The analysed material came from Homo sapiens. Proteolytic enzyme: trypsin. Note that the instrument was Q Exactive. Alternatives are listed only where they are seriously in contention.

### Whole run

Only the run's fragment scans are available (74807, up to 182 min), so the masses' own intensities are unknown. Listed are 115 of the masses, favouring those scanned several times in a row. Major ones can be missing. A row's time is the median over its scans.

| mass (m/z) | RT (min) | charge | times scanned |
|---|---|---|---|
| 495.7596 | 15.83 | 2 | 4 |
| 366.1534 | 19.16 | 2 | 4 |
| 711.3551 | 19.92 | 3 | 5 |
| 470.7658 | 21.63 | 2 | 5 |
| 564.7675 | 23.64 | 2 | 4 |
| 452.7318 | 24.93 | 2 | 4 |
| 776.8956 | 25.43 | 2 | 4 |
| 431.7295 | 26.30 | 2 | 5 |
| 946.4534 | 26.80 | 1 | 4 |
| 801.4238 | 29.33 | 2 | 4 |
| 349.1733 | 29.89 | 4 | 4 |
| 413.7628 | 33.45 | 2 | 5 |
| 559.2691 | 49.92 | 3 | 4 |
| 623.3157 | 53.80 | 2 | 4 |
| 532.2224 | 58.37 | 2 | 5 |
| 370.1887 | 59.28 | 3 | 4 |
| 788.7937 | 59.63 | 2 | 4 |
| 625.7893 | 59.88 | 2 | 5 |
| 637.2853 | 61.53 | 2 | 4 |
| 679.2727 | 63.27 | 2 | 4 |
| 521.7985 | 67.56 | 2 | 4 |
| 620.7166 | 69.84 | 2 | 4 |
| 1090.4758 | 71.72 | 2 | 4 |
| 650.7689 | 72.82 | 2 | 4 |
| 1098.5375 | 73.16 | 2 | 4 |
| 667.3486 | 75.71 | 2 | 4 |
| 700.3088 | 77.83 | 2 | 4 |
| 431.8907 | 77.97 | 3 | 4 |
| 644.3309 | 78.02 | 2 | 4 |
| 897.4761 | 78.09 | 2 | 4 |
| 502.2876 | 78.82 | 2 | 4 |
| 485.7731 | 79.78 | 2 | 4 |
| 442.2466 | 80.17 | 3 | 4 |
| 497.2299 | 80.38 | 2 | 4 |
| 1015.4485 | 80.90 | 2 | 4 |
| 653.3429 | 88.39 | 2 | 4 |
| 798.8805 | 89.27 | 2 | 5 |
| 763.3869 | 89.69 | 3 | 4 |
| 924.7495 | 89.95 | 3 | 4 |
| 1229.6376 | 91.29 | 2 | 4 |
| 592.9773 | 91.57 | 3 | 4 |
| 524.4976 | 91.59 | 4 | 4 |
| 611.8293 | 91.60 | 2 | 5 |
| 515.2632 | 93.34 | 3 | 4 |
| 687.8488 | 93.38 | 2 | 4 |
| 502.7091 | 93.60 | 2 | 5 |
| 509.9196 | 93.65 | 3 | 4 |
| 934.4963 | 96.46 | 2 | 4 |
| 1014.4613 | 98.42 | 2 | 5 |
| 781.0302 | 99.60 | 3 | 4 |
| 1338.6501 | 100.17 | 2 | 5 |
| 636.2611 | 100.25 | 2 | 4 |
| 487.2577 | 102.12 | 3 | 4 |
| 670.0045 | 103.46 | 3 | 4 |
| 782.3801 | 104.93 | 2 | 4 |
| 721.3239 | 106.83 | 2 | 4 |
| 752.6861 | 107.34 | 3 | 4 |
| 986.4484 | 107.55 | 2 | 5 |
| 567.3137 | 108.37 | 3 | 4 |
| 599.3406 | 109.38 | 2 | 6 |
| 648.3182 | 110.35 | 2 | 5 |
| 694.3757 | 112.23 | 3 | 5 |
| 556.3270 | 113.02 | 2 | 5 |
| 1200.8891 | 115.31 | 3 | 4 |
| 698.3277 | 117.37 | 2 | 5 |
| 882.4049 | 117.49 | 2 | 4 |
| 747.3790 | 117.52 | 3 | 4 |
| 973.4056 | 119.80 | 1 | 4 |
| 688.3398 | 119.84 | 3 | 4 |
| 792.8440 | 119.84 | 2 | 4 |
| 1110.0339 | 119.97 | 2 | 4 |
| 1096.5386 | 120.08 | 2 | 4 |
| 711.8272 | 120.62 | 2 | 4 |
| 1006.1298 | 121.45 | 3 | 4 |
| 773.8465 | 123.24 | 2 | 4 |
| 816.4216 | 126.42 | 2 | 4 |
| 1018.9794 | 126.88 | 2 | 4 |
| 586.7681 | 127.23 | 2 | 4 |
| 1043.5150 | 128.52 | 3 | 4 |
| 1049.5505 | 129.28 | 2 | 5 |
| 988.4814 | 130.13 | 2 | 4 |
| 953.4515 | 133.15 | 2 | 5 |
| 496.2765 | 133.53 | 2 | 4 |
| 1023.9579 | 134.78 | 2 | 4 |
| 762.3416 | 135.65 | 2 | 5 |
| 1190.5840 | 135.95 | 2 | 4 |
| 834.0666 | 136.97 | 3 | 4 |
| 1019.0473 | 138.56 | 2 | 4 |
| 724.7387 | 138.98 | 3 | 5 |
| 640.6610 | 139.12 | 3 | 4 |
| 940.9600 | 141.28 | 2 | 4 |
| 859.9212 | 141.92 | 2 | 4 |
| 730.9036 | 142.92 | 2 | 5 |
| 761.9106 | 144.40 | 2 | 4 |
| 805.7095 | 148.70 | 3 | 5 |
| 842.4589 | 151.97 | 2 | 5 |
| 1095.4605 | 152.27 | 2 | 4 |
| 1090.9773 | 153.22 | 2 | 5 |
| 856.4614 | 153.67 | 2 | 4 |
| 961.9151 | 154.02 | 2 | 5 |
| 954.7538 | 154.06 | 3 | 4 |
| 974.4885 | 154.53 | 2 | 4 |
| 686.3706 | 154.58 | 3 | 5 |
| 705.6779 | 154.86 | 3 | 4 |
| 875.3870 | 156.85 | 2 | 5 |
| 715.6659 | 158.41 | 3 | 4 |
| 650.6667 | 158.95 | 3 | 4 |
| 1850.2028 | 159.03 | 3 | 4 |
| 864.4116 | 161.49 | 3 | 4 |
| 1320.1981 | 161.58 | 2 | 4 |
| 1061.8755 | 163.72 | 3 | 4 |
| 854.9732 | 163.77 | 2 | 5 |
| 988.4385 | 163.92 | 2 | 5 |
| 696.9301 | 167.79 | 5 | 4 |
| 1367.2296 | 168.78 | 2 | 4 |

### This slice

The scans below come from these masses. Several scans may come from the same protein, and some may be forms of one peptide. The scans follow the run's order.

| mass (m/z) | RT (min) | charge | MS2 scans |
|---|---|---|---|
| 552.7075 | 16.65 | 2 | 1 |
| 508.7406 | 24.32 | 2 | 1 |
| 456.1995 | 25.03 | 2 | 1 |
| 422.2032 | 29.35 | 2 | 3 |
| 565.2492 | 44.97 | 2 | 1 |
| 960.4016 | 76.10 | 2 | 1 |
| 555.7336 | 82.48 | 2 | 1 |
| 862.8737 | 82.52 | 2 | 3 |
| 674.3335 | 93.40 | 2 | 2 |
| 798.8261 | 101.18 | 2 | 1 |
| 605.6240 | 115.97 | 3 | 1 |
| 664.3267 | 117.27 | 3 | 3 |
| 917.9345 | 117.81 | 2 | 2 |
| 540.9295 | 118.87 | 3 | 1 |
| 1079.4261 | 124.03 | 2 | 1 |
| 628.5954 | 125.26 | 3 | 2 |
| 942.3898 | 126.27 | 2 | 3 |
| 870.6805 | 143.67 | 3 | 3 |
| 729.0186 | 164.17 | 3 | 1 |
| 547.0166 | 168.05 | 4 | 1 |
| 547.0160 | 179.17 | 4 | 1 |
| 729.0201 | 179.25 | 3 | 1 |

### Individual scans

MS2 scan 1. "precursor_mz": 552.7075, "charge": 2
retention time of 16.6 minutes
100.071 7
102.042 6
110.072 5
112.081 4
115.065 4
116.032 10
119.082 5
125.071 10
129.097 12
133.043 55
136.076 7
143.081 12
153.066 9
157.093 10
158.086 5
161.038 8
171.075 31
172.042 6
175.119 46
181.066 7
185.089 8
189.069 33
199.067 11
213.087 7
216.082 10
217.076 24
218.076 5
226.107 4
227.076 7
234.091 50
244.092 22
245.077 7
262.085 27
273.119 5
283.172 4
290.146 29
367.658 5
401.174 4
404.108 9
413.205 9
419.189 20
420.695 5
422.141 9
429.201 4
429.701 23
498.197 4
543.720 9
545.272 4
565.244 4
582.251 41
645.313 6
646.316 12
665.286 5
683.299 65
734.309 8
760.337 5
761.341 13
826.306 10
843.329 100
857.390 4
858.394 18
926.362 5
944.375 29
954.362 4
Interpretation: C(cam)TC(cam)TYEDR [confident, 99%]
Protein: Mucin-5B (MUC5B, Q9HC84)
Fragment annotation: 175.119 [y1]; 290.146 [y2]; 419.189 [y3]; 582.251 [y4]; 683.299 [y5]; 843.329 [y6]; 944.375 [y7]; 262.085 [b2]; 273.119 [y2-NH3]; 401.174 [y3-H2O]; 665.286 [y5-H2O]; 826.306 [y6-NH3]; 926.362 [y7-H2O]; 404.108 [b3-H2O]; 133.043 [a1]; 234.091 [a2]; 245.077 [internal ED]; 136.076 [imm(Y)]

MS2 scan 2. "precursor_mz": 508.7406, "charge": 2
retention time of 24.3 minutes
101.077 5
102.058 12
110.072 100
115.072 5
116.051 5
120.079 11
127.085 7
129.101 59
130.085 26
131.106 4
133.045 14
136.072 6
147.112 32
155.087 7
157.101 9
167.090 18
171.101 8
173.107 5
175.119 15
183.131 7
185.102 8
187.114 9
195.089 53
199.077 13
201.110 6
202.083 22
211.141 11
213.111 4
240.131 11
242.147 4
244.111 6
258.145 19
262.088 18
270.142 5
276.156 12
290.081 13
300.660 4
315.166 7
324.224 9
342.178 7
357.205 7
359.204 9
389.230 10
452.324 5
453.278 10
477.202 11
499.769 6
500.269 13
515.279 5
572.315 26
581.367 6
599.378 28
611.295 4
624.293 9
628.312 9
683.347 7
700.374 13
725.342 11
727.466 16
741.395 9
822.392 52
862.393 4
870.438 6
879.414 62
Interpretation: HGPTFAAC(cam)R [confident, 99%]
Protein: Mucin-5B (MUC5B, Q9HC84)
Fragment annotation: 175.119 [y1]; 624.293 [y5]; 725.342 [y6]; 822.392 [y7]; 879.414 [y8]; 195.089 [b2]; 611.295 [b6]; 862.393 [y8-NH3]; 167.090 [a2]; 110.072 [imm(H)]; 120.079 [imm(F)]; 133.045 [imm(C(cam))]

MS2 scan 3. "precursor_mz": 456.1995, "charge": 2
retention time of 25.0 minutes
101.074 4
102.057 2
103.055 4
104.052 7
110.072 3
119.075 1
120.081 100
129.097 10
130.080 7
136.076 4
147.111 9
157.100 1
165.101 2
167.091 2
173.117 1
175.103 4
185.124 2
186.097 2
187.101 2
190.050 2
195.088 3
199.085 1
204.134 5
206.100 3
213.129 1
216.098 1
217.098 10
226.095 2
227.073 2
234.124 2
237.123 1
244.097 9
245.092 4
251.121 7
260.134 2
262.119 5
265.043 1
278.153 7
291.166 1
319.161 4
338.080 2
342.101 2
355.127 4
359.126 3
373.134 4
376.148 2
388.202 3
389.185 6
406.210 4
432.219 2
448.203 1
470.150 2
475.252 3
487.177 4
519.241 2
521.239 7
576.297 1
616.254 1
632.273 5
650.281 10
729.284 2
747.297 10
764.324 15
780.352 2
Interpretation: FNEDQMK [confident, 99%]
Protein: Mucin-5B (MUC5B, Q9HC84)
Fragment annotation: 147.111 [y1]; 278.153 [y2]; 406.210 [y3]; 521.239 [y4]; 650.281 [y5]; 764.324 [y6]; 262.119 [b2]; 388.202 [y3-H2O]; 389.185 [y3-NH3]; 632.273 [y5-H2O]; 747.297 [y6-NH3]; 245.092 [b2-NH3]; 234.124 [a2]; 355.127 [internal EDQ-H2O]; 373.134 [internal EDQ]; 487.177 [internal NEDQ]; 104.052 [imm(M)]; 120.081 [imm(F)]

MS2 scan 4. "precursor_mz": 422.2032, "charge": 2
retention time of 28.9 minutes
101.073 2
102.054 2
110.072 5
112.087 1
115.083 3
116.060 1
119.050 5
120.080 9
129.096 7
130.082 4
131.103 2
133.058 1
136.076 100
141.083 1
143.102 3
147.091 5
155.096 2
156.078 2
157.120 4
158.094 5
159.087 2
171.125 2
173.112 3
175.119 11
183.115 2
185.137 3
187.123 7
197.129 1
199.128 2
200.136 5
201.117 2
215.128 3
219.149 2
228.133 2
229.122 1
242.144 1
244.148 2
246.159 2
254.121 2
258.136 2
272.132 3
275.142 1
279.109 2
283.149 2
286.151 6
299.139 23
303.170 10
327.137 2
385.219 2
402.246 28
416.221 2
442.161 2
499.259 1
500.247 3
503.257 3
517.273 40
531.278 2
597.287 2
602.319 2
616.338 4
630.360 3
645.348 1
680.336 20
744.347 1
Interpretation: YYDVGAR [fairly confident, 95%]
Protein: Mucin-5B (MUC5B, Q9HC84)
Fragment annotation: 175.119 [y1]; 246.159 [y2]; 402.246 [y4]; 517.273 [y5]; 680.336 [y6]; 327.137 [b2]; 442.161 [b3]; 158.094 [y1-NH3]; 286.151 [y3-NH3]; 385.219 [y4-NH3]; 499.259 [y5-H2O]; 500.247 [y5-NH3]; 299.139 [a2]; 228.133 [internal VGA]; 112.087 [imm(R-NH3)]; 136.076 [imm(Y)]

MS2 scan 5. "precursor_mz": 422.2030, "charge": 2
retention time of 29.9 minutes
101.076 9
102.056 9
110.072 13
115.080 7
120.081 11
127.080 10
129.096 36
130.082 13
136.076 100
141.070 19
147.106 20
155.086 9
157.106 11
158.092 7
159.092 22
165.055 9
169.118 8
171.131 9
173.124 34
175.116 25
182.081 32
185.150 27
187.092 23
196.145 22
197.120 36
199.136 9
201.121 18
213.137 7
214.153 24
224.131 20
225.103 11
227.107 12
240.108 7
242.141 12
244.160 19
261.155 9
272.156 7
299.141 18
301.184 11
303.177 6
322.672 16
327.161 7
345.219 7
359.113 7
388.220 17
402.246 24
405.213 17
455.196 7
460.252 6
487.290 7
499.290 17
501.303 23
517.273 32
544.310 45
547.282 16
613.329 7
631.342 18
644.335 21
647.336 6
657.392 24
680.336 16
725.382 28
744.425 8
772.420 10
The same precursor as scan 4. The peaks in common include that scan's y4, y5 and y6.
Interpretation: YYDVGAR [fairly confident, 95%]
Protein: Mucin-5B (MUC5B, Q9HC84)
Fragment annotation: 303.177 [y3]; 402.246 [y4]; 517.273 [y5]; 680.336 [y6]; 158.092 [y1-NH3]; 299.141 [a2]; 136.076 [imm(Y)]

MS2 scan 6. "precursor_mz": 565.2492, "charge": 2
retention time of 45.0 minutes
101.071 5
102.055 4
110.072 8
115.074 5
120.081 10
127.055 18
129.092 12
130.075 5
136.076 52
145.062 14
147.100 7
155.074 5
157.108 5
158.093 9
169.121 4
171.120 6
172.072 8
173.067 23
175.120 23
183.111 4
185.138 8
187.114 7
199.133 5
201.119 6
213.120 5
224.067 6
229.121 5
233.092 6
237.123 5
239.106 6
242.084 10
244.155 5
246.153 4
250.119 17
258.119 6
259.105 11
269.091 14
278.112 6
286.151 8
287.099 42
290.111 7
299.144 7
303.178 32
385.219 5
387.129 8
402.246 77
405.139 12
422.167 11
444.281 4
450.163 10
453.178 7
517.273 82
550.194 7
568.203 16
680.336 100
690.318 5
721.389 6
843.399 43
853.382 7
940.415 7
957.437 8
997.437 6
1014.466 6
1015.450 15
Relative to scan 4, the neutral mass is about 286.09 Da heavier. The peaks in common include scan 4's y1, y2, y4, y5 and y6.
Interpretation: DGNYYDVGAR [confident, 99%]
Protein: Mucin-5B (MUC5B, Q9HC84)
Fragment annotation: 175.120 [y1]; 246.153 [y2]; 303.178 [y3]; 402.246 [y4]; 517.273 [y5]; 680.336 [y6]; 843.399 [y7]; 957.437 [y8]; 1014.466 [y9]; 287.099 [b3]; 450.163 [b4]; 157.108 [y1-H2O]; 158.093 [y1-NH3]; 286.151 [y3-NH3]; 385.219 [y4-NH3]; 940.415 [y8-NH3]; 997.437 [y9-NH3]; 269.091 [b3-H2O]; 145.062 [a2]; 259.105 [a3]; 422.167 [a4]; 172.072 [internal GN]; 250.119 [internal NY-CO]; 278.112 [internal NY]; 136.076 [imm(Y)]

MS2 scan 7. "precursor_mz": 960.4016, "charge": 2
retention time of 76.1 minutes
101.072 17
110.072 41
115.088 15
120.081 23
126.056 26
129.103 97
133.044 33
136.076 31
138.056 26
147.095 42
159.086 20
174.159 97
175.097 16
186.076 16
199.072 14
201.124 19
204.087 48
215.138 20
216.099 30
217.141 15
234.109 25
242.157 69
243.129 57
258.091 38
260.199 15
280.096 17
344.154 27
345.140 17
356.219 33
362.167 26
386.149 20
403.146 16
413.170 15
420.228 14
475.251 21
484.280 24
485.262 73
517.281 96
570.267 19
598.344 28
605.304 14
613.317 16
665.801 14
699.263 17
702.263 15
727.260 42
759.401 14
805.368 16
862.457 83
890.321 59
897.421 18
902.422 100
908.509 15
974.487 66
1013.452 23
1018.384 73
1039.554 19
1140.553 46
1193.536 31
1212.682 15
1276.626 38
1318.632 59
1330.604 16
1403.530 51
Interpretation: GGC(cam)EWHYQPC(cam)GAPC(cam)LK [confident, 99%]
Protein: Mucin-5B (MUC5B, Q9HC84)
Fragment annotation: 260.199 [y2]; 420.228 [y3]; 517.281 [y4]; 805.368 [y7]; 902.422 [y8]; 1193.536 [y10]; 1330.604 [y11]; 665.801 [y11²⁺]; 727.260 [b6]; 890.321 [b7]; 1018.384 [b8]; 1403.530 [b12]; 702.263 [b12²⁺]; 129.103 [y1-H2O]; 1013.452 [y9-NH3]; 699.263 [a6]; 386.149 [internal QPC(cam)]; 101.072 [imm(Q)]; 110.072 [imm(H)]; 133.044 [imm(C(cam))]; 136.076 [imm(Y)]

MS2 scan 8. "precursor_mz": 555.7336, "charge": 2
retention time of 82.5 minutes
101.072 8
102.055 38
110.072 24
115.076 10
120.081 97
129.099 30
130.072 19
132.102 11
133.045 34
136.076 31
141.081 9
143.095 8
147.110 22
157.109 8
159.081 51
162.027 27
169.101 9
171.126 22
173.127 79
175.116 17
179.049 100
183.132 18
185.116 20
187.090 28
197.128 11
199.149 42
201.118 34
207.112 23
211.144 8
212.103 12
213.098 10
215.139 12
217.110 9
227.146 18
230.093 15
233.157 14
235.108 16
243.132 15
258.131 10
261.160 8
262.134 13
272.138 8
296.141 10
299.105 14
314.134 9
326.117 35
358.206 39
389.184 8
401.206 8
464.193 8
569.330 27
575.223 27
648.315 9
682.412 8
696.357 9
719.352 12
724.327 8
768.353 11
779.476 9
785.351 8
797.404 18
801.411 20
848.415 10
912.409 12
Interpretation: TPDTC(cam)PLFC(cam) [leaning, 65%] / something unlisted [doubtful, 35%]
Protein: Mucin-5B (MUC5B, Q9HC84), if the peptide is right
Fragment annotation: 179.049 [y1]; 326.117 [y2]; 314.134 [b3]; 785.351 [b7]; 120.081 [imm(F)]; 133.045 [imm(C(cam))]

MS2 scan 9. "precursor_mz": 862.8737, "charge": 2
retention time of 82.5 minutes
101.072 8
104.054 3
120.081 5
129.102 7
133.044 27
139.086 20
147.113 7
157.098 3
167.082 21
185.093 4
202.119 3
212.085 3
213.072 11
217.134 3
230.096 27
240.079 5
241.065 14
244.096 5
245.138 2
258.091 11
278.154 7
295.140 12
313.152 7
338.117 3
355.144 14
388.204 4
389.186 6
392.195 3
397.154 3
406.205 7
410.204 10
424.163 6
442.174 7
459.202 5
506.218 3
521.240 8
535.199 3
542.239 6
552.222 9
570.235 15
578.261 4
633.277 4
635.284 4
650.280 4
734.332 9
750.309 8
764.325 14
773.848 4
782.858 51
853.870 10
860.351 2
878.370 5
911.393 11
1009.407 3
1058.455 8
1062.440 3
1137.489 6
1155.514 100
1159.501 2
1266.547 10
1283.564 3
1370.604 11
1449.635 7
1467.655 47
Against scan 3, the neutral mass is about 813.35 Da heavier. Shared peaks include scan 3's y1, y2, y4, y5 and y6.
Interpretation: C(cam)PPSQPFFNEDQMK [confident, 99%]
Protein: Mucin-5B (MUC5B, Q9HC84)
Fragment annotation: 147.113 [y1]; 278.154 [y2]; 521.240 [y4]; 650.280 [y5]; 764.325 [y6]; 911.393 [y7]; 1058.455 [y8]; 1155.514 [y9]; 578.261 [y9²⁺]; 1283.564 [y10]; 1370.604 [y11]; 1467.655 [y12]; 734.332 [y12²⁺]; 782.858 [y13²⁺]; 258.091 [b2]; 355.144 [b3]; 442.174 [b4]; 570.235 [b5]; 129.102 [y1-H2O]; 388.204 [y3-H2O]; 389.186 [y3-NH3]; 1266.547 [y10-NH3]; 1449.635 [y12-H2O]; 773.848 [y13-H2O²⁺]; 240.079 [b2-H2O]; 424.163 [b4-H2O]; 552.222 [b5-H2O]; 133.044 [a1]; 230.096 [a2]; 542.239 [a5]; 853.870 [parent-H2O²⁺]; 157.098 [internal PS-CO]; 167.082 [internal PS-H2O]; 185.093 [internal PS]; 295.140 [internal PSQ-H2O]; 313.152 [internal PSQ]; 392.195 [internal PFF]; 410.204 [internal PPSQ]; 635.284 [internal PFFNE]; 750.309 [internal PFFNED]; 101.072 [imm(Q)]; 104.054 [imm(M)]; 120.081 [imm(F)]

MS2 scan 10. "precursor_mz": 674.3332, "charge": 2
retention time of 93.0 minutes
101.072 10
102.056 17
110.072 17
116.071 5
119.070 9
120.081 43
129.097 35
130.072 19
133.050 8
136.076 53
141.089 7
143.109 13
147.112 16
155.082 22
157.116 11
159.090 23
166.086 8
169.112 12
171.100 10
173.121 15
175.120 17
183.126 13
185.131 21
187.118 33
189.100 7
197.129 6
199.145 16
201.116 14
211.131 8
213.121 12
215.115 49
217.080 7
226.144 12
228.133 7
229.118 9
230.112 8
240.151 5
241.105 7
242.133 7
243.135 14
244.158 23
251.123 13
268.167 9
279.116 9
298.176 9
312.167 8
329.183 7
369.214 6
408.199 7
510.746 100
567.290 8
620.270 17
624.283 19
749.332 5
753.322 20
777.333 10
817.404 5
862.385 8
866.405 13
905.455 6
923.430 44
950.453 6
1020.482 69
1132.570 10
Interpretation: VDLPGLEGC(cam)YPK [confident, 99%]
Protein: Mucin-5B (MUC5B, Q9HC84)
Fragment annotation: 147.112 [y1]; 624.283 [y5]; 753.322 [y6]; 866.405 [y7]; 923.430 [y8]; 1020.482 [y9]; 510.746 [y9²⁺]; 567.290 [y10²⁺]; 268.167 [internal LPG]; 102.056 [imm(E)]; 136.076 [imm(Y)]

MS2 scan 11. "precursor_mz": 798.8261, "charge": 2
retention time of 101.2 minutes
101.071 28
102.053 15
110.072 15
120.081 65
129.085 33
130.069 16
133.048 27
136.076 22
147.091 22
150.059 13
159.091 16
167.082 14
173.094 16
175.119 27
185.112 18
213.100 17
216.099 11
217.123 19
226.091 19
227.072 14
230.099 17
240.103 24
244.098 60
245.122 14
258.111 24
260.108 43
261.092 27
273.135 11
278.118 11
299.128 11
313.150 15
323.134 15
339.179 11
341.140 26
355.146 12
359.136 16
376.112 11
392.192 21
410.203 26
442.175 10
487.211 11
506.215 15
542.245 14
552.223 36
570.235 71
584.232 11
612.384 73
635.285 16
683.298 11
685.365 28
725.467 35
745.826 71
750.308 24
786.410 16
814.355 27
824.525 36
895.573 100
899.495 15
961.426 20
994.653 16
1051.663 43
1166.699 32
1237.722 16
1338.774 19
Against scan 9, the neutral mass is about 128.10 Da lighter. Recurring here: that scan's b3, b4 and b5. Moved by the same mass: that scan's y2 to 150.059 (y1 here).
Interpretation: C(cam)PPSQPFFNEDQM [confident, 99%]
Protein: Mucin-5B (MUC5B, Q9HC84)
Fragment annotation: 150.059 [y1]; 278.118 [y2]; 355.146 [b3]; 442.175 [b4]; 570.235 [b5]; 814.355 [b7]; 961.426 [b8]; 260.108 [y2-H2O]; 261.092 [y2-NH3]; 552.223 [b5-H2O]; 230.099 [a2]; 313.150 [internal PSQ]; 410.203 [internal PPSQ]; 635.285 [internal PFFNE]; 750.308 [internal PFFNED]; 101.071 [imm(Q)]; 120.081 [imm(F)]

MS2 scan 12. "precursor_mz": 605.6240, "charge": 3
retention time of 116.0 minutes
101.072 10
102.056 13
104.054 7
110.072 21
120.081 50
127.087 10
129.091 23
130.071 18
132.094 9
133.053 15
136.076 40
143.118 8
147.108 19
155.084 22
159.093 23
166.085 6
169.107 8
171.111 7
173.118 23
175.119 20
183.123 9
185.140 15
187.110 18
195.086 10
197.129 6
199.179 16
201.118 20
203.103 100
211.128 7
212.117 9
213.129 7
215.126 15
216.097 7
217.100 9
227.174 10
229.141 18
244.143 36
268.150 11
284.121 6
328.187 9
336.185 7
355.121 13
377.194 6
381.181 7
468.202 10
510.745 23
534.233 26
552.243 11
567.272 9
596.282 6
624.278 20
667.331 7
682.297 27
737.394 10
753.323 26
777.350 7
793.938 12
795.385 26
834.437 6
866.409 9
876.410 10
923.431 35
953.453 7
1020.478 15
Relative to scan 10, the neutral mass is about 467.20 Da heavier. Shared peaks include that scan's y5, y6, y7, y8, y9 and y9²⁺.
Interpretation: GHC(cam)LVDLPGLEGC(cam)YPK [confident, 99%]
Protein: Mucin-5B (MUC5B, Q9HC84)
Fragment annotation: 624.278 [y5]; 753.323 [y6]; 866.409 [y7]; 923.431 [y8]; 1020.478 [y9]; 510.745 [y9²⁺]; 195.086 [b2]; 355.121 [b3]; 468.202 [b4]; 567.272 [b5]; 682.297 [b6]; 795.385 [b7]; 777.350 [b14-H2O²⁺]; 328.187 [internal LVD]; 102.056 [imm(E)]; 110.072 [imm(H)]; 136.076 [imm(Y)]

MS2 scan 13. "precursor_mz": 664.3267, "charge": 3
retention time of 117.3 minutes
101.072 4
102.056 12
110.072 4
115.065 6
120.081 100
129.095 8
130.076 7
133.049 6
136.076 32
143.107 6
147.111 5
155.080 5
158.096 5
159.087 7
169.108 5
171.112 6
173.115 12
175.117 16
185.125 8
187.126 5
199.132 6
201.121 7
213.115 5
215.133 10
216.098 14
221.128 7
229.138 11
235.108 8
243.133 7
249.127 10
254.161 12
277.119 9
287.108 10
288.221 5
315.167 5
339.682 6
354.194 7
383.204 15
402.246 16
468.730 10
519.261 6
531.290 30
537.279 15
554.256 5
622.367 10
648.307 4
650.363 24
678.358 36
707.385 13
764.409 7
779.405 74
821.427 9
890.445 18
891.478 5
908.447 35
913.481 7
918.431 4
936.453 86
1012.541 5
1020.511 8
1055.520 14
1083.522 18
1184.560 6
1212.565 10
Interpretation: RPEPGLGGGDFETFENLR [confident, 99%]
Protein: Mucin-5B (MUC5B, Q9HC84)
Fragment annotation: 175.117 [y1]; 402.246 [y3]; 531.290 [y4]; 678.358 [y5]; 339.682 [y5²⁺]; 779.405 [y6]; 908.447 [y7]; 1055.520 [y8]; 254.161 [b2]; 383.204 [b3]; 537.279 [b5]; 650.363 [b6]; 707.385 [b7]; 354.194 [b7²⁺]; 764.409 [b8]; 821.427 [b9]; 936.453 [b10]; 468.730 [b10²⁺]; 1083.522 [b11]; 1212.565 [b12]; 890.445 [y7-H2O]; 648.307 [b13-H2O²⁺]; 622.367 [a6]; 155.080 [internal PG]; 171.112 [internal GL]; 277.119 [internal FE]; 102.056 [imm(E)]; 120.081 [imm(F)]

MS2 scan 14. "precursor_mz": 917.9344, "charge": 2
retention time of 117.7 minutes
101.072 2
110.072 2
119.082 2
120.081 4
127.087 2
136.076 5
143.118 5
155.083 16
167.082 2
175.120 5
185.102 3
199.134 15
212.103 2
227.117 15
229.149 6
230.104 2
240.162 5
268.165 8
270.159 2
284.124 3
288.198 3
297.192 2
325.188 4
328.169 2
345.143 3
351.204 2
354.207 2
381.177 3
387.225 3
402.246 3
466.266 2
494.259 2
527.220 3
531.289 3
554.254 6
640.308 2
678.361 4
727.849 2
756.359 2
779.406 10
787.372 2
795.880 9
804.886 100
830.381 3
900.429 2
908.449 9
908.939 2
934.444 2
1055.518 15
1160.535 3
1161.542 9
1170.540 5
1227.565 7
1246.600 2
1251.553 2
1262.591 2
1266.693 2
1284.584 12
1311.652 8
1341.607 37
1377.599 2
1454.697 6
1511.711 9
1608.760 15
Compared with scan 13, this peptide measures about 156.10 Da lighter. Recurring here: scan 13's y1, y3, y4, y5, y6, y7 and y8. Moved by the same mass: that scan's b5 to 381.177 (b4 here), b6 to 494.259 (b5 here).
Interpretation: PEPGLGGGDFETFENLR [confident, 99%]
Protein: Mucin-5B (MUC5B, Q9HC84)
Fragment annotation: 175.120 [y1]; 402.246 [y3]; 531.289 [y4]; 678.361 [y5]; 779.406 [y6]; 908.449 [y7]; 1055.518 [y8]; 1170.540 [y9]; 1227.565 [y10]; 1284.584 [y11]; 1341.607 [y12]; 1454.697 [y13]; 727.849 [y13²⁺]; 1511.711 [y14]; 756.359 [y14²⁺]; 1608.760 [y15]; 804.886 [y15²⁺]; 381.177 [b4]; 494.259 [b5]; 795.880 [y15-H2O²⁺]; 466.266 [a5]; 127.087 [internal PG-CO]; 155.083 [internal PG]; 268.165 [internal PGL]; 284.124 [internal EPG]; 325.188 [internal PGLG]; 120.081 [imm(F)]

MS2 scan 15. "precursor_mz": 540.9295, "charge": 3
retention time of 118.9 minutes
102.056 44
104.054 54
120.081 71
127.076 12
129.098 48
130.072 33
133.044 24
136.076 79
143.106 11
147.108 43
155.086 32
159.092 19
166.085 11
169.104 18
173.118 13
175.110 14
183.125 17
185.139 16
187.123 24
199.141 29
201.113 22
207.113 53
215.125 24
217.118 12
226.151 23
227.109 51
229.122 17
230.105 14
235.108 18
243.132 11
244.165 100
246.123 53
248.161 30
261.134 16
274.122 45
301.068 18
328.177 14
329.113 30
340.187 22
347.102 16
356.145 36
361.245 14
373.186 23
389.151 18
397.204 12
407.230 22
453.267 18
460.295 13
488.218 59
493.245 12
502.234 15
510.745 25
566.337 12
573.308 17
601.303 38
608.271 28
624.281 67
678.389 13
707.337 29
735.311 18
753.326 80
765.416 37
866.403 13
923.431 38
Relative to scan 12, this peptide measures about 194.08 Da lighter. Shared peaks include scan 12's y5, y6, y7, y8 and y9²⁺. Shifted by that mass: that scan's b4 to 274.122 (b2 here), b6 to 488.218 (b4 here), b7 to 601.303 (b5 here).
Interpretation: C(cam)LVDLPGLEGC(cam)YPK [confident, 99%]
Protein: Mucin-5B (MUC5B, Q9HC84)
Fragment annotation: 244.165 [y2]; 407.230 [y3]; 624.281 [y5]; 753.326 [y6]; 866.403 [y7]; 923.431 [y8]; 510.745 [y9²⁺]; 274.122 [b2]; 488.218 [b4]; 601.303 [b5]; 735.311 [y6-H2O]; 502.234 [y9-NH3²⁺]; 133.044 [a1]; 573.308 [a5]; 347.102 [internal EGC(cam)]; 102.056 [imm(E)]; 136.076 [imm(Y)]

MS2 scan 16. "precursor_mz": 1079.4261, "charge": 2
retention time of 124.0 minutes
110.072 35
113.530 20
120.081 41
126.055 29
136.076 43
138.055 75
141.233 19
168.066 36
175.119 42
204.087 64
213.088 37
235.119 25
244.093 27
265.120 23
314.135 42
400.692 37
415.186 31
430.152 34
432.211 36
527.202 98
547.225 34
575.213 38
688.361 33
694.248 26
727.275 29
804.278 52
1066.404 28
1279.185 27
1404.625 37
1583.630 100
Interpretation: TPDTC(cam)PLFC(cam)DFYNPHGGC(cam) [fairly confident, 90%]
Protein: Mucin-5B (MUC5B, Q9HC84)
Fragment annotation: 430.152 [y4]; 527.202 [y5]; 1066.404 [y9]; 1583.630 [y13]; 314.135 [b3]; 415.186 [b4]; 575.213 [b5]; 213.088 [internal PD]; 235.119 [internal PH]; 110.072 [imm(H)]; 120.081 [imm(F)]; 136.076 [imm(Y)]

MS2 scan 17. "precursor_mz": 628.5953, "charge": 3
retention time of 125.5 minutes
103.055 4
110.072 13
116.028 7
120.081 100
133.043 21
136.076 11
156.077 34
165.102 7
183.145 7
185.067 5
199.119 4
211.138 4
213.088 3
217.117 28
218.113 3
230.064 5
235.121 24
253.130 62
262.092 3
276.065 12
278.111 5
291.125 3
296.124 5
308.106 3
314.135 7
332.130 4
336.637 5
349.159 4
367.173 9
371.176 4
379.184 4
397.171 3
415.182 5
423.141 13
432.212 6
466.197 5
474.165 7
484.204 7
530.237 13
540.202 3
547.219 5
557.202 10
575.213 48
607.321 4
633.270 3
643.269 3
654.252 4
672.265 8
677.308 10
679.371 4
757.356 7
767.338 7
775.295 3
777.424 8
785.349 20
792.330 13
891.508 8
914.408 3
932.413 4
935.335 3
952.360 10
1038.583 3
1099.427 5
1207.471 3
Relative to scan 16, the neutral mass is about 274.07 Da lighter. Recurring here: scan 16's b3, b4 and b5. Shifted by that mass: scan 16's y4 to 156.077 (y1 here), y5 to 253.130 (y2 here), y9 to 792.330 (y6 here).
Interpretation: TPDTC(cam)PLFC(cam)DFYNPH [confident, 98%]
Protein: Mucin-5B (MUC5B, Q9HC84)
Fragment annotation: 156.077 [y1]; 253.130 [y2]; 367.173 [y3]; 530.237 [y4]; 677.308 [y5]; 792.330 [y6]; 952.360 [y7]; 1099.427 [y8]; 314.135 [b3]; 415.182 [b4]; 575.213 [b5]; 672.265 [b6]; 785.349 [b7]; 932.413 [b8]; 1207.471 [b10]; 235.121 [y2-H2O]; 349.159 [y3-H2O]; 935.335 [y7-NH3]; 296.124 [b3-H2O]; 397.171 [b4-H2O]; 557.202 [b5-H2O]; 654.252 [b6-H2O]; 767.338 [b7-H2O]; 914.408 [b8-H2O]; 547.219 [a5]; 757.356 [a7]; 213.088 [internal PD]; 276.065 [internal C(cam)D]; 308.106 [internal FC(cam)]; 371.176 [internal C(cam)PL]; 474.165 [internal PDTC(cam)]; 633.270 [internal PLFC(cam)D]; 110.072 [imm(H)]; 120.081 [imm(F)]; 133.043 [imm(C(cam))]; 136.076 [imm(Y)]

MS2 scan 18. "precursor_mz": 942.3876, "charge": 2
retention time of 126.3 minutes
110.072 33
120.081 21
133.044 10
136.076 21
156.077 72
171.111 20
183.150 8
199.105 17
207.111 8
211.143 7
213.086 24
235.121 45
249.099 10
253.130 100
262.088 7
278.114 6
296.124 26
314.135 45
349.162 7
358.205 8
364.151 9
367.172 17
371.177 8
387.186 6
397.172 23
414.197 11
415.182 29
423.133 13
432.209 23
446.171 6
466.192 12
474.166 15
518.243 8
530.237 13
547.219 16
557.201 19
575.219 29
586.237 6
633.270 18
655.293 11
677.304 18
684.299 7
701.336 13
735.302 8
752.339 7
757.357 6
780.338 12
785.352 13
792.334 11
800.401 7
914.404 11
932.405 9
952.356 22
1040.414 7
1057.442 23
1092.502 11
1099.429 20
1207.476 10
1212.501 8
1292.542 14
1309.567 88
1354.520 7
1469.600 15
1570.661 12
Same neutral mass as scan 17, in a different charge state. Shared peaks include scan 17's y1, y2, y3, y4, y5, y6, y7 and y8.
Interpretation: TPDTC(cam)PLFC(cam)DFYNPH [confident, 99%]
Protein: Mucin-5B (MUC5B, Q9HC84)
Fragment annotation: 156.077 [y1]; 253.130 [y2]; 367.172 [y3]; 530.237 [y4]; 677.304 [y5]; 792.334 [y6]; 952.356 [y7]; 1099.429 [y8]; 1212.501 [y9]; 1309.567 [y10]; 655.293 [y10²⁺]; 1469.600 [y11]; 735.302 [y11²⁺]; 1570.661 [y12]; 199.105 [b2]; 314.135 [b3]; 415.182 [b4]; 575.219 [b5]; 785.352 [b7]; 932.405 [b8]; 1207.476 [b10]; 235.121 [y2-H2O]; 349.162 [y3-H2O]; 1292.542 [y10-NH3]; 296.124 [b3-H2O]; 397.172 [b4-H2O]; 557.201 [b5-H2O]; 914.404 [b8-H2O]; 171.111 [a2]; 387.186 [a4]; 547.219 [a5]; 757.357 [a7]; 183.150 [internal PL-CO]; 211.143 [internal PL]; 213.086 [internal PD]; 278.114 [internal YN]; 371.177 [internal C(cam)PL]; 423.133 [internal FC(cam)D]; 474.166 [internal PDTC(cam)]; 518.243 [internal C(cam)PLF]; 633.270 [internal PLFC(cam)D]; 684.299 [internal PDTC(cam)PL]; 780.338 [internal PLFC(cam)DF]; 110.072 [imm(H)]; 120.081 [imm(F)]; 133.044 [imm(C(cam))]; 136.076 [imm(Y)]

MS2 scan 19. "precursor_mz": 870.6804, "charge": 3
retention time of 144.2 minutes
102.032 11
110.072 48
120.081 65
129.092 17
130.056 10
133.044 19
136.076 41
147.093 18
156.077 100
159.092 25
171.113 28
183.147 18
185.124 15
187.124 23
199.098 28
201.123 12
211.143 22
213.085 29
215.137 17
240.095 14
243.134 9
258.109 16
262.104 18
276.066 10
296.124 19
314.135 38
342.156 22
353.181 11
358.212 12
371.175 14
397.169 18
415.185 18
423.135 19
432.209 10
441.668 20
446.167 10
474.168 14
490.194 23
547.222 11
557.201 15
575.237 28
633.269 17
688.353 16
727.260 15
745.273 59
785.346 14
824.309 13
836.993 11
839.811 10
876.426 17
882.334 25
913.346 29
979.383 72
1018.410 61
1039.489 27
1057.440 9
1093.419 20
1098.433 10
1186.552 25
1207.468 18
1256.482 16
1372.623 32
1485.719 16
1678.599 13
Against scan 16, the neutral mass is about 452.18 Da heavier. Recurring here: scan 16's b3 and b4. Shifted by that mass: that scan's y4 to 882.334 (y7 here), y5 to 979.383 (y8 here).
Interpretation: TPDTC(cam)PLFC(cam)DFYNPHGGC(cam)EWH [confident, 99%]
Protein: Mucin-5B (MUC5B, Q9HC84)
Fragment annotation: 156.077 [y1]; 342.156 [y2]; 745.273 [y6]; 882.334 [y7]; 441.668 [y7²⁺]; 979.383 [y8]; 490.194 [y8²⁺]; 1093.419 [y9]; 547.222 [y9²⁺]; 1256.482 [y10]; 1678.599 [y13]; 839.811 [y13²⁺]; 913.346 [y14²⁺]; 1018.410 [y16²⁺]; 1098.433 [y17²⁺]; 836.993 [y20³⁺]; 314.135 [b3]; 415.185 [b4]; 785.346 [b7]; 1207.468 [b10]; 727.260 [y6-H2O]; 296.124 [b3-H2O]; 397.169 [b4-H2O]; 557.201 [b5-H2O]; 171.113 [a2]; 211.143 [internal PL]; 213.085 [internal PD]; 276.066 [internal C(cam)D]; 358.212 [internal PLF]; 371.175 [internal C(cam)PL]; 423.135 [internal FC(cam)D]; 474.168 [internal PDTC(cam)]; 633.269 [internal PLFC(cam)D]; 110.072 [imm(H)]; 120.081 [imm(F)]; 133.044 [imm(C(cam))]; 136.076 [imm(Y)]; 159.092 [imm(W)]

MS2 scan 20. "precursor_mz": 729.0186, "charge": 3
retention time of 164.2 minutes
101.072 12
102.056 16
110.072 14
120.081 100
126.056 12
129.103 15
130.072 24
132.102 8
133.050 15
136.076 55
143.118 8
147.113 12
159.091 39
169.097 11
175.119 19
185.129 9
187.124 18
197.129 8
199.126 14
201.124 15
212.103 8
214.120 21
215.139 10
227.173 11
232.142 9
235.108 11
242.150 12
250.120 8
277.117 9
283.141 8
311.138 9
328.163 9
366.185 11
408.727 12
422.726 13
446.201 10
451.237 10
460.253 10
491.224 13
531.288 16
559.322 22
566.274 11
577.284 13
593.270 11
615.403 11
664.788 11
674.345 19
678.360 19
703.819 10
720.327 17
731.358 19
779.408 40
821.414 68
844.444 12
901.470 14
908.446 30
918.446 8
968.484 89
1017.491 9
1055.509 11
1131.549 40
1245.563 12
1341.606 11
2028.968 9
Against scan 13, this peptide measures about 194.08 Da heavier. The peaks in common include that scan's y1, y4, y5, y6, y7 and y8. Moved by the same mass, divided by the ion's charge: scan 13's b3 to 577.284 (b5 here), b5 to 731.358 (b7 here), b6 to 844.444 (b8 here), b7 to 901.470 (b9 here), b7²⁺ to 451.237 (b9²⁺ here).
Interpretation: GHRPEPGLGGGDFETFENLR [confident, 99%]
Protein: Mucin-5B (MUC5B, Q9HC84)
Fragment annotation: 175.119 [y1]; 531.288 [y4]; 678.360 [y5]; 779.408 [y6]; 908.446 [y7]; 1055.509 [y8]; 1341.606 [y12]; 577.284 [b5]; 674.345 [b6]; 731.358 [b7]; 366.185 [b7²⁺]; 844.444 [b8]; 422.726 [b8²⁺]; 901.470 [b9]; 451.237 [b9²⁺]; 703.819 [b14²⁺]; 102.056 [imm(E)]; 110.072 [imm(H)]; 120.081 [imm(F)]

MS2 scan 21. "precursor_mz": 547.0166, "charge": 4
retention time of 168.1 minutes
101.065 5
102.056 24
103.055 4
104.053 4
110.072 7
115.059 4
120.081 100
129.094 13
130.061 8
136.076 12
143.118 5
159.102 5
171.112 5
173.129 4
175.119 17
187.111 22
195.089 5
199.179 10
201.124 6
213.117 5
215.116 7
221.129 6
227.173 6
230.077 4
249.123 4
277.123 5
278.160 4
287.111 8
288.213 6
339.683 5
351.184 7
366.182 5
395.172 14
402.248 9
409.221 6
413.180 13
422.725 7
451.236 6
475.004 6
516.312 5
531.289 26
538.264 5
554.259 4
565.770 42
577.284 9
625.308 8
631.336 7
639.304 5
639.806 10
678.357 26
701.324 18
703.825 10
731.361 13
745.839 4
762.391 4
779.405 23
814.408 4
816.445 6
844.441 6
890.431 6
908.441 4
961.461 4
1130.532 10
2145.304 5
Same neutral mass as scan 20, at another charge, but 4 min later. Shared peaks include that scan's b8²⁺, b9²⁺, b14²⁺, y1, y4, y5, y6 and y7.
Interpretation: GHRPEPGLGGGDFETFENLR [confident, 99%]
Protein: Mucin-5B (MUC5B, Q9HC84)
Fragment annotation: 175.119 [y1]; 402.248 [y3]; 531.289 [y4]; 678.357 [y5]; 339.683 [y5²⁺]; 779.405 [y6]; 908.441 [y7]; 195.089 [b2]; 351.184 [b3]; 577.284 [b5]; 731.361 [b7]; 366.182 [b7²⁺]; 844.441 [b8]; 422.725 [b8²⁺]; 451.236 [b9²⁺]; 1130.532 [b12]; 565.770 [b12²⁺]; 639.304 [b13²⁺]; 703.825 [b14²⁺]; 890.431 [y7-H2O]; 745.839 [b15-NH3²⁺]; 816.445 [a8]; 143.118 [internal GL-CO]; 171.112 [internal GL]; 221.129 [internal TF-CO]; 230.077 [internal GGD]; 249.123 [internal TF]; 102.056 [imm(E)]; 110.072 [imm(H)]; 120.081 [imm(F)]

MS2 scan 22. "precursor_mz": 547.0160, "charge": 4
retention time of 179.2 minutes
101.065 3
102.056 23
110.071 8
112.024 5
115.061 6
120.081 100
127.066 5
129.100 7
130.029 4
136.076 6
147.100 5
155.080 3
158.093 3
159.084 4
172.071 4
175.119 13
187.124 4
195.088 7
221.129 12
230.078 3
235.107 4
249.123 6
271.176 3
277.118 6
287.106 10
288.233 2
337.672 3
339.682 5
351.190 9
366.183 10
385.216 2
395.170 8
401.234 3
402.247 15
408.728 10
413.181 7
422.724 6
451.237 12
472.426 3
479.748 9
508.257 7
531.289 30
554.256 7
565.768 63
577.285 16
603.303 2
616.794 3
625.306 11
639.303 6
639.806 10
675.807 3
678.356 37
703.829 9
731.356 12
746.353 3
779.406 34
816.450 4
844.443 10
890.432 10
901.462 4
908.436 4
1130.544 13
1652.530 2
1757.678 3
The same neutral mass as scan 20, in a different charge state, but 15 min later. Shared peaks include scan 20's b9, b9²⁺, b14²⁺, y1, y4, y5, y6 and y7.
Interpretation: GHRPEPGLGGGDFETFENLR [confident, 99%]
Protein: Mucin-5B (MUC5B, Q9HC84)
Fragment annotation: 175.119 [y1]; 402.247 [y3]; 531.289 [y4]; 678.356 [y5]; 339.682 [y5²⁺]; 779.406 [y6]; 908.436 [y7]; 195.088 [b2]; 351.190 [b3]; 577.285 [b5]; 337.672 [b6²⁺]; 731.356 [b7]; 366.183 [b7²⁺]; 844.443 [b8]; 422.724 [b8²⁺]; 901.462 [b9]; 451.237 [b9²⁺]; 479.748 [b10²⁺]; 508.257 [b11²⁺]; 1130.544 [b12]; 565.768 [b12²⁺]; 639.303 [b13²⁺]; 703.829 [b14²⁺]; 158.093 [y1-NH3]; 271.176 [y2-NH3]; 385.216 [y3-NH3]; 890.432 [y7-H2O]; 816.450 [a8]; 172.071 [internal GGG]; 221.129 [internal TF-CO]; 230.078 [internal GGD]; 249.123 [internal TF]; 277.118 [internal FE]; 102.056 [imm(E)]; 110.071 [imm(H)]; 120.081 [imm(F)]

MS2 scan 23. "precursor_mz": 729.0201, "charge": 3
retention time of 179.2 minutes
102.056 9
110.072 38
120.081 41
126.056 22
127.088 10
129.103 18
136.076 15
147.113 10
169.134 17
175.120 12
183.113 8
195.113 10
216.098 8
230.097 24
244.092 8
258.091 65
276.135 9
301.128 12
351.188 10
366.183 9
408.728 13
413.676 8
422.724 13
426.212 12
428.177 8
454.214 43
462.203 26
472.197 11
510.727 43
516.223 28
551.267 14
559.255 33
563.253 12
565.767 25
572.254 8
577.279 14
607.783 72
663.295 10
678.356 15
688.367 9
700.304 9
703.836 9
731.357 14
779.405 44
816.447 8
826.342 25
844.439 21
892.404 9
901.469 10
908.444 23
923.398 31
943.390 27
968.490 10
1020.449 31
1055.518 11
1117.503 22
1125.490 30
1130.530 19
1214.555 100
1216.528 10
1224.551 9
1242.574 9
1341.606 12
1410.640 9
Same neutral mass as scan 21, in a different charge state, but 11 min later. The peaks in common include that scan's b8²⁺, b12, b12²⁺, b14²⁺, y1, y5, y6 and y7.
Interpretation: GHRPEPGLGGGDFETFENLR [confident, 99%]
Protein: Mucin-5B (MUC5B, Q9HC84)
Fragment annotation: 175.120 [y1]; 678.356 [y5]; 779.405 [y6]; 908.444 [y7]; 1055.518 [y8]; 1341.606 [y12]; 351.188 [b3]; 577.279 [b5]; 731.357 [b7]; 366.183 [b7²⁺]; 844.439 [b8]; 422.724 [b8²⁺]; 901.469 [b9]; 1130.530 [b12]; 565.767 [b12²⁺]; 703.836 [b14²⁺]; 892.404 [b17²⁺]; 816.447 [a8]; 102.056 [imm(E)]; 110.072 [imm(H)]; 120.081 [imm(F)]

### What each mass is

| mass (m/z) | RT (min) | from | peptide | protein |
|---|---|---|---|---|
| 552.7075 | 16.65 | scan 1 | C(cam)TC(cam)TYEDR | MUC5B |
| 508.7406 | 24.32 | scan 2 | HGPTFAAC(cam)R | MUC5B |
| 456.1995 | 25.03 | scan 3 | FNEDQMK | MUC5B |
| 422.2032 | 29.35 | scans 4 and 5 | YYDVGAR | MUC5B |
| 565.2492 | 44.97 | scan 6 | DGNYYDVGAR | MUC5B |
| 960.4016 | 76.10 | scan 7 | GGC(cam)EWHYQPC(cam)GAPC(cam)LK | MUC5B |
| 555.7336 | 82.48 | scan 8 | TPDTC(cam)PLFC(cam) (uncertain) | MUC5B, if the peptide is right |
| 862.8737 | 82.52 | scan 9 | C(cam)PPSQPFFNEDQMK | MUC5B |
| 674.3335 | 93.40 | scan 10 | VDLPGLEGC(cam)YPK | MUC5B |
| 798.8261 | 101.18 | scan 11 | C(cam)PPSQPFFNEDQM | MUC5B |
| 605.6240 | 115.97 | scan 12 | GHC(cam)LVDLPGLEGC(cam)YPK | MUC5B |
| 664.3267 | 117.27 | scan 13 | RPEPGLGGGDFETFENLR | MUC5B |
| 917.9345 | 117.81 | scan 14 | PEPGLGGGDFETFENLR | MUC5B |
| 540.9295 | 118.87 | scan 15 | C(cam)LVDLPGLEGC(cam)YPK | MUC5B |
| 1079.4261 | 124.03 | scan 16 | TPDTC(cam)PLFC(cam)DFYNPHGGC(cam) | MUC5B |
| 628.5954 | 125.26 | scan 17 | TPDTC(cam)PLFC(cam)DFYNPH | MUC5B |
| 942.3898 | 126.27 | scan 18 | TPDTC(cam)PLFC(cam)DFYNPH | MUC5B |
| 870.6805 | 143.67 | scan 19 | TPDTC(cam)PLFC(cam)DFYNPHGGC(cam)EWH | MUC5B |
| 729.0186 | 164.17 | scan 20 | GHRPEPGLGGGDFETFENLR | MUC5B |
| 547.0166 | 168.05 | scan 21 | GHRPEPGLGGGDFETFENLR | MUC5B |
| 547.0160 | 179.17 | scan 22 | GHRPEPGLGGGDFETFENLR | MUC5B |
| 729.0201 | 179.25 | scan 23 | GHRPEPGLGGGDFETFENLR | MUC5B |

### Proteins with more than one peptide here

- Scans 1, 2, 3, 4, 5, 6, 7, 9, 10, 11, 12, 13, 14, 15, 16, 17, 18, 19, 20, 21, 22 and 23: 17 peptides of Mucin-5B (MUC5B, Q9HC84). These scans cover residues 1089-1097, 1147-1177, 1184-1213, 1224-1233, 1259-1266 and 1346-1365 of its 5762 residues. Scan 8 may belong here too.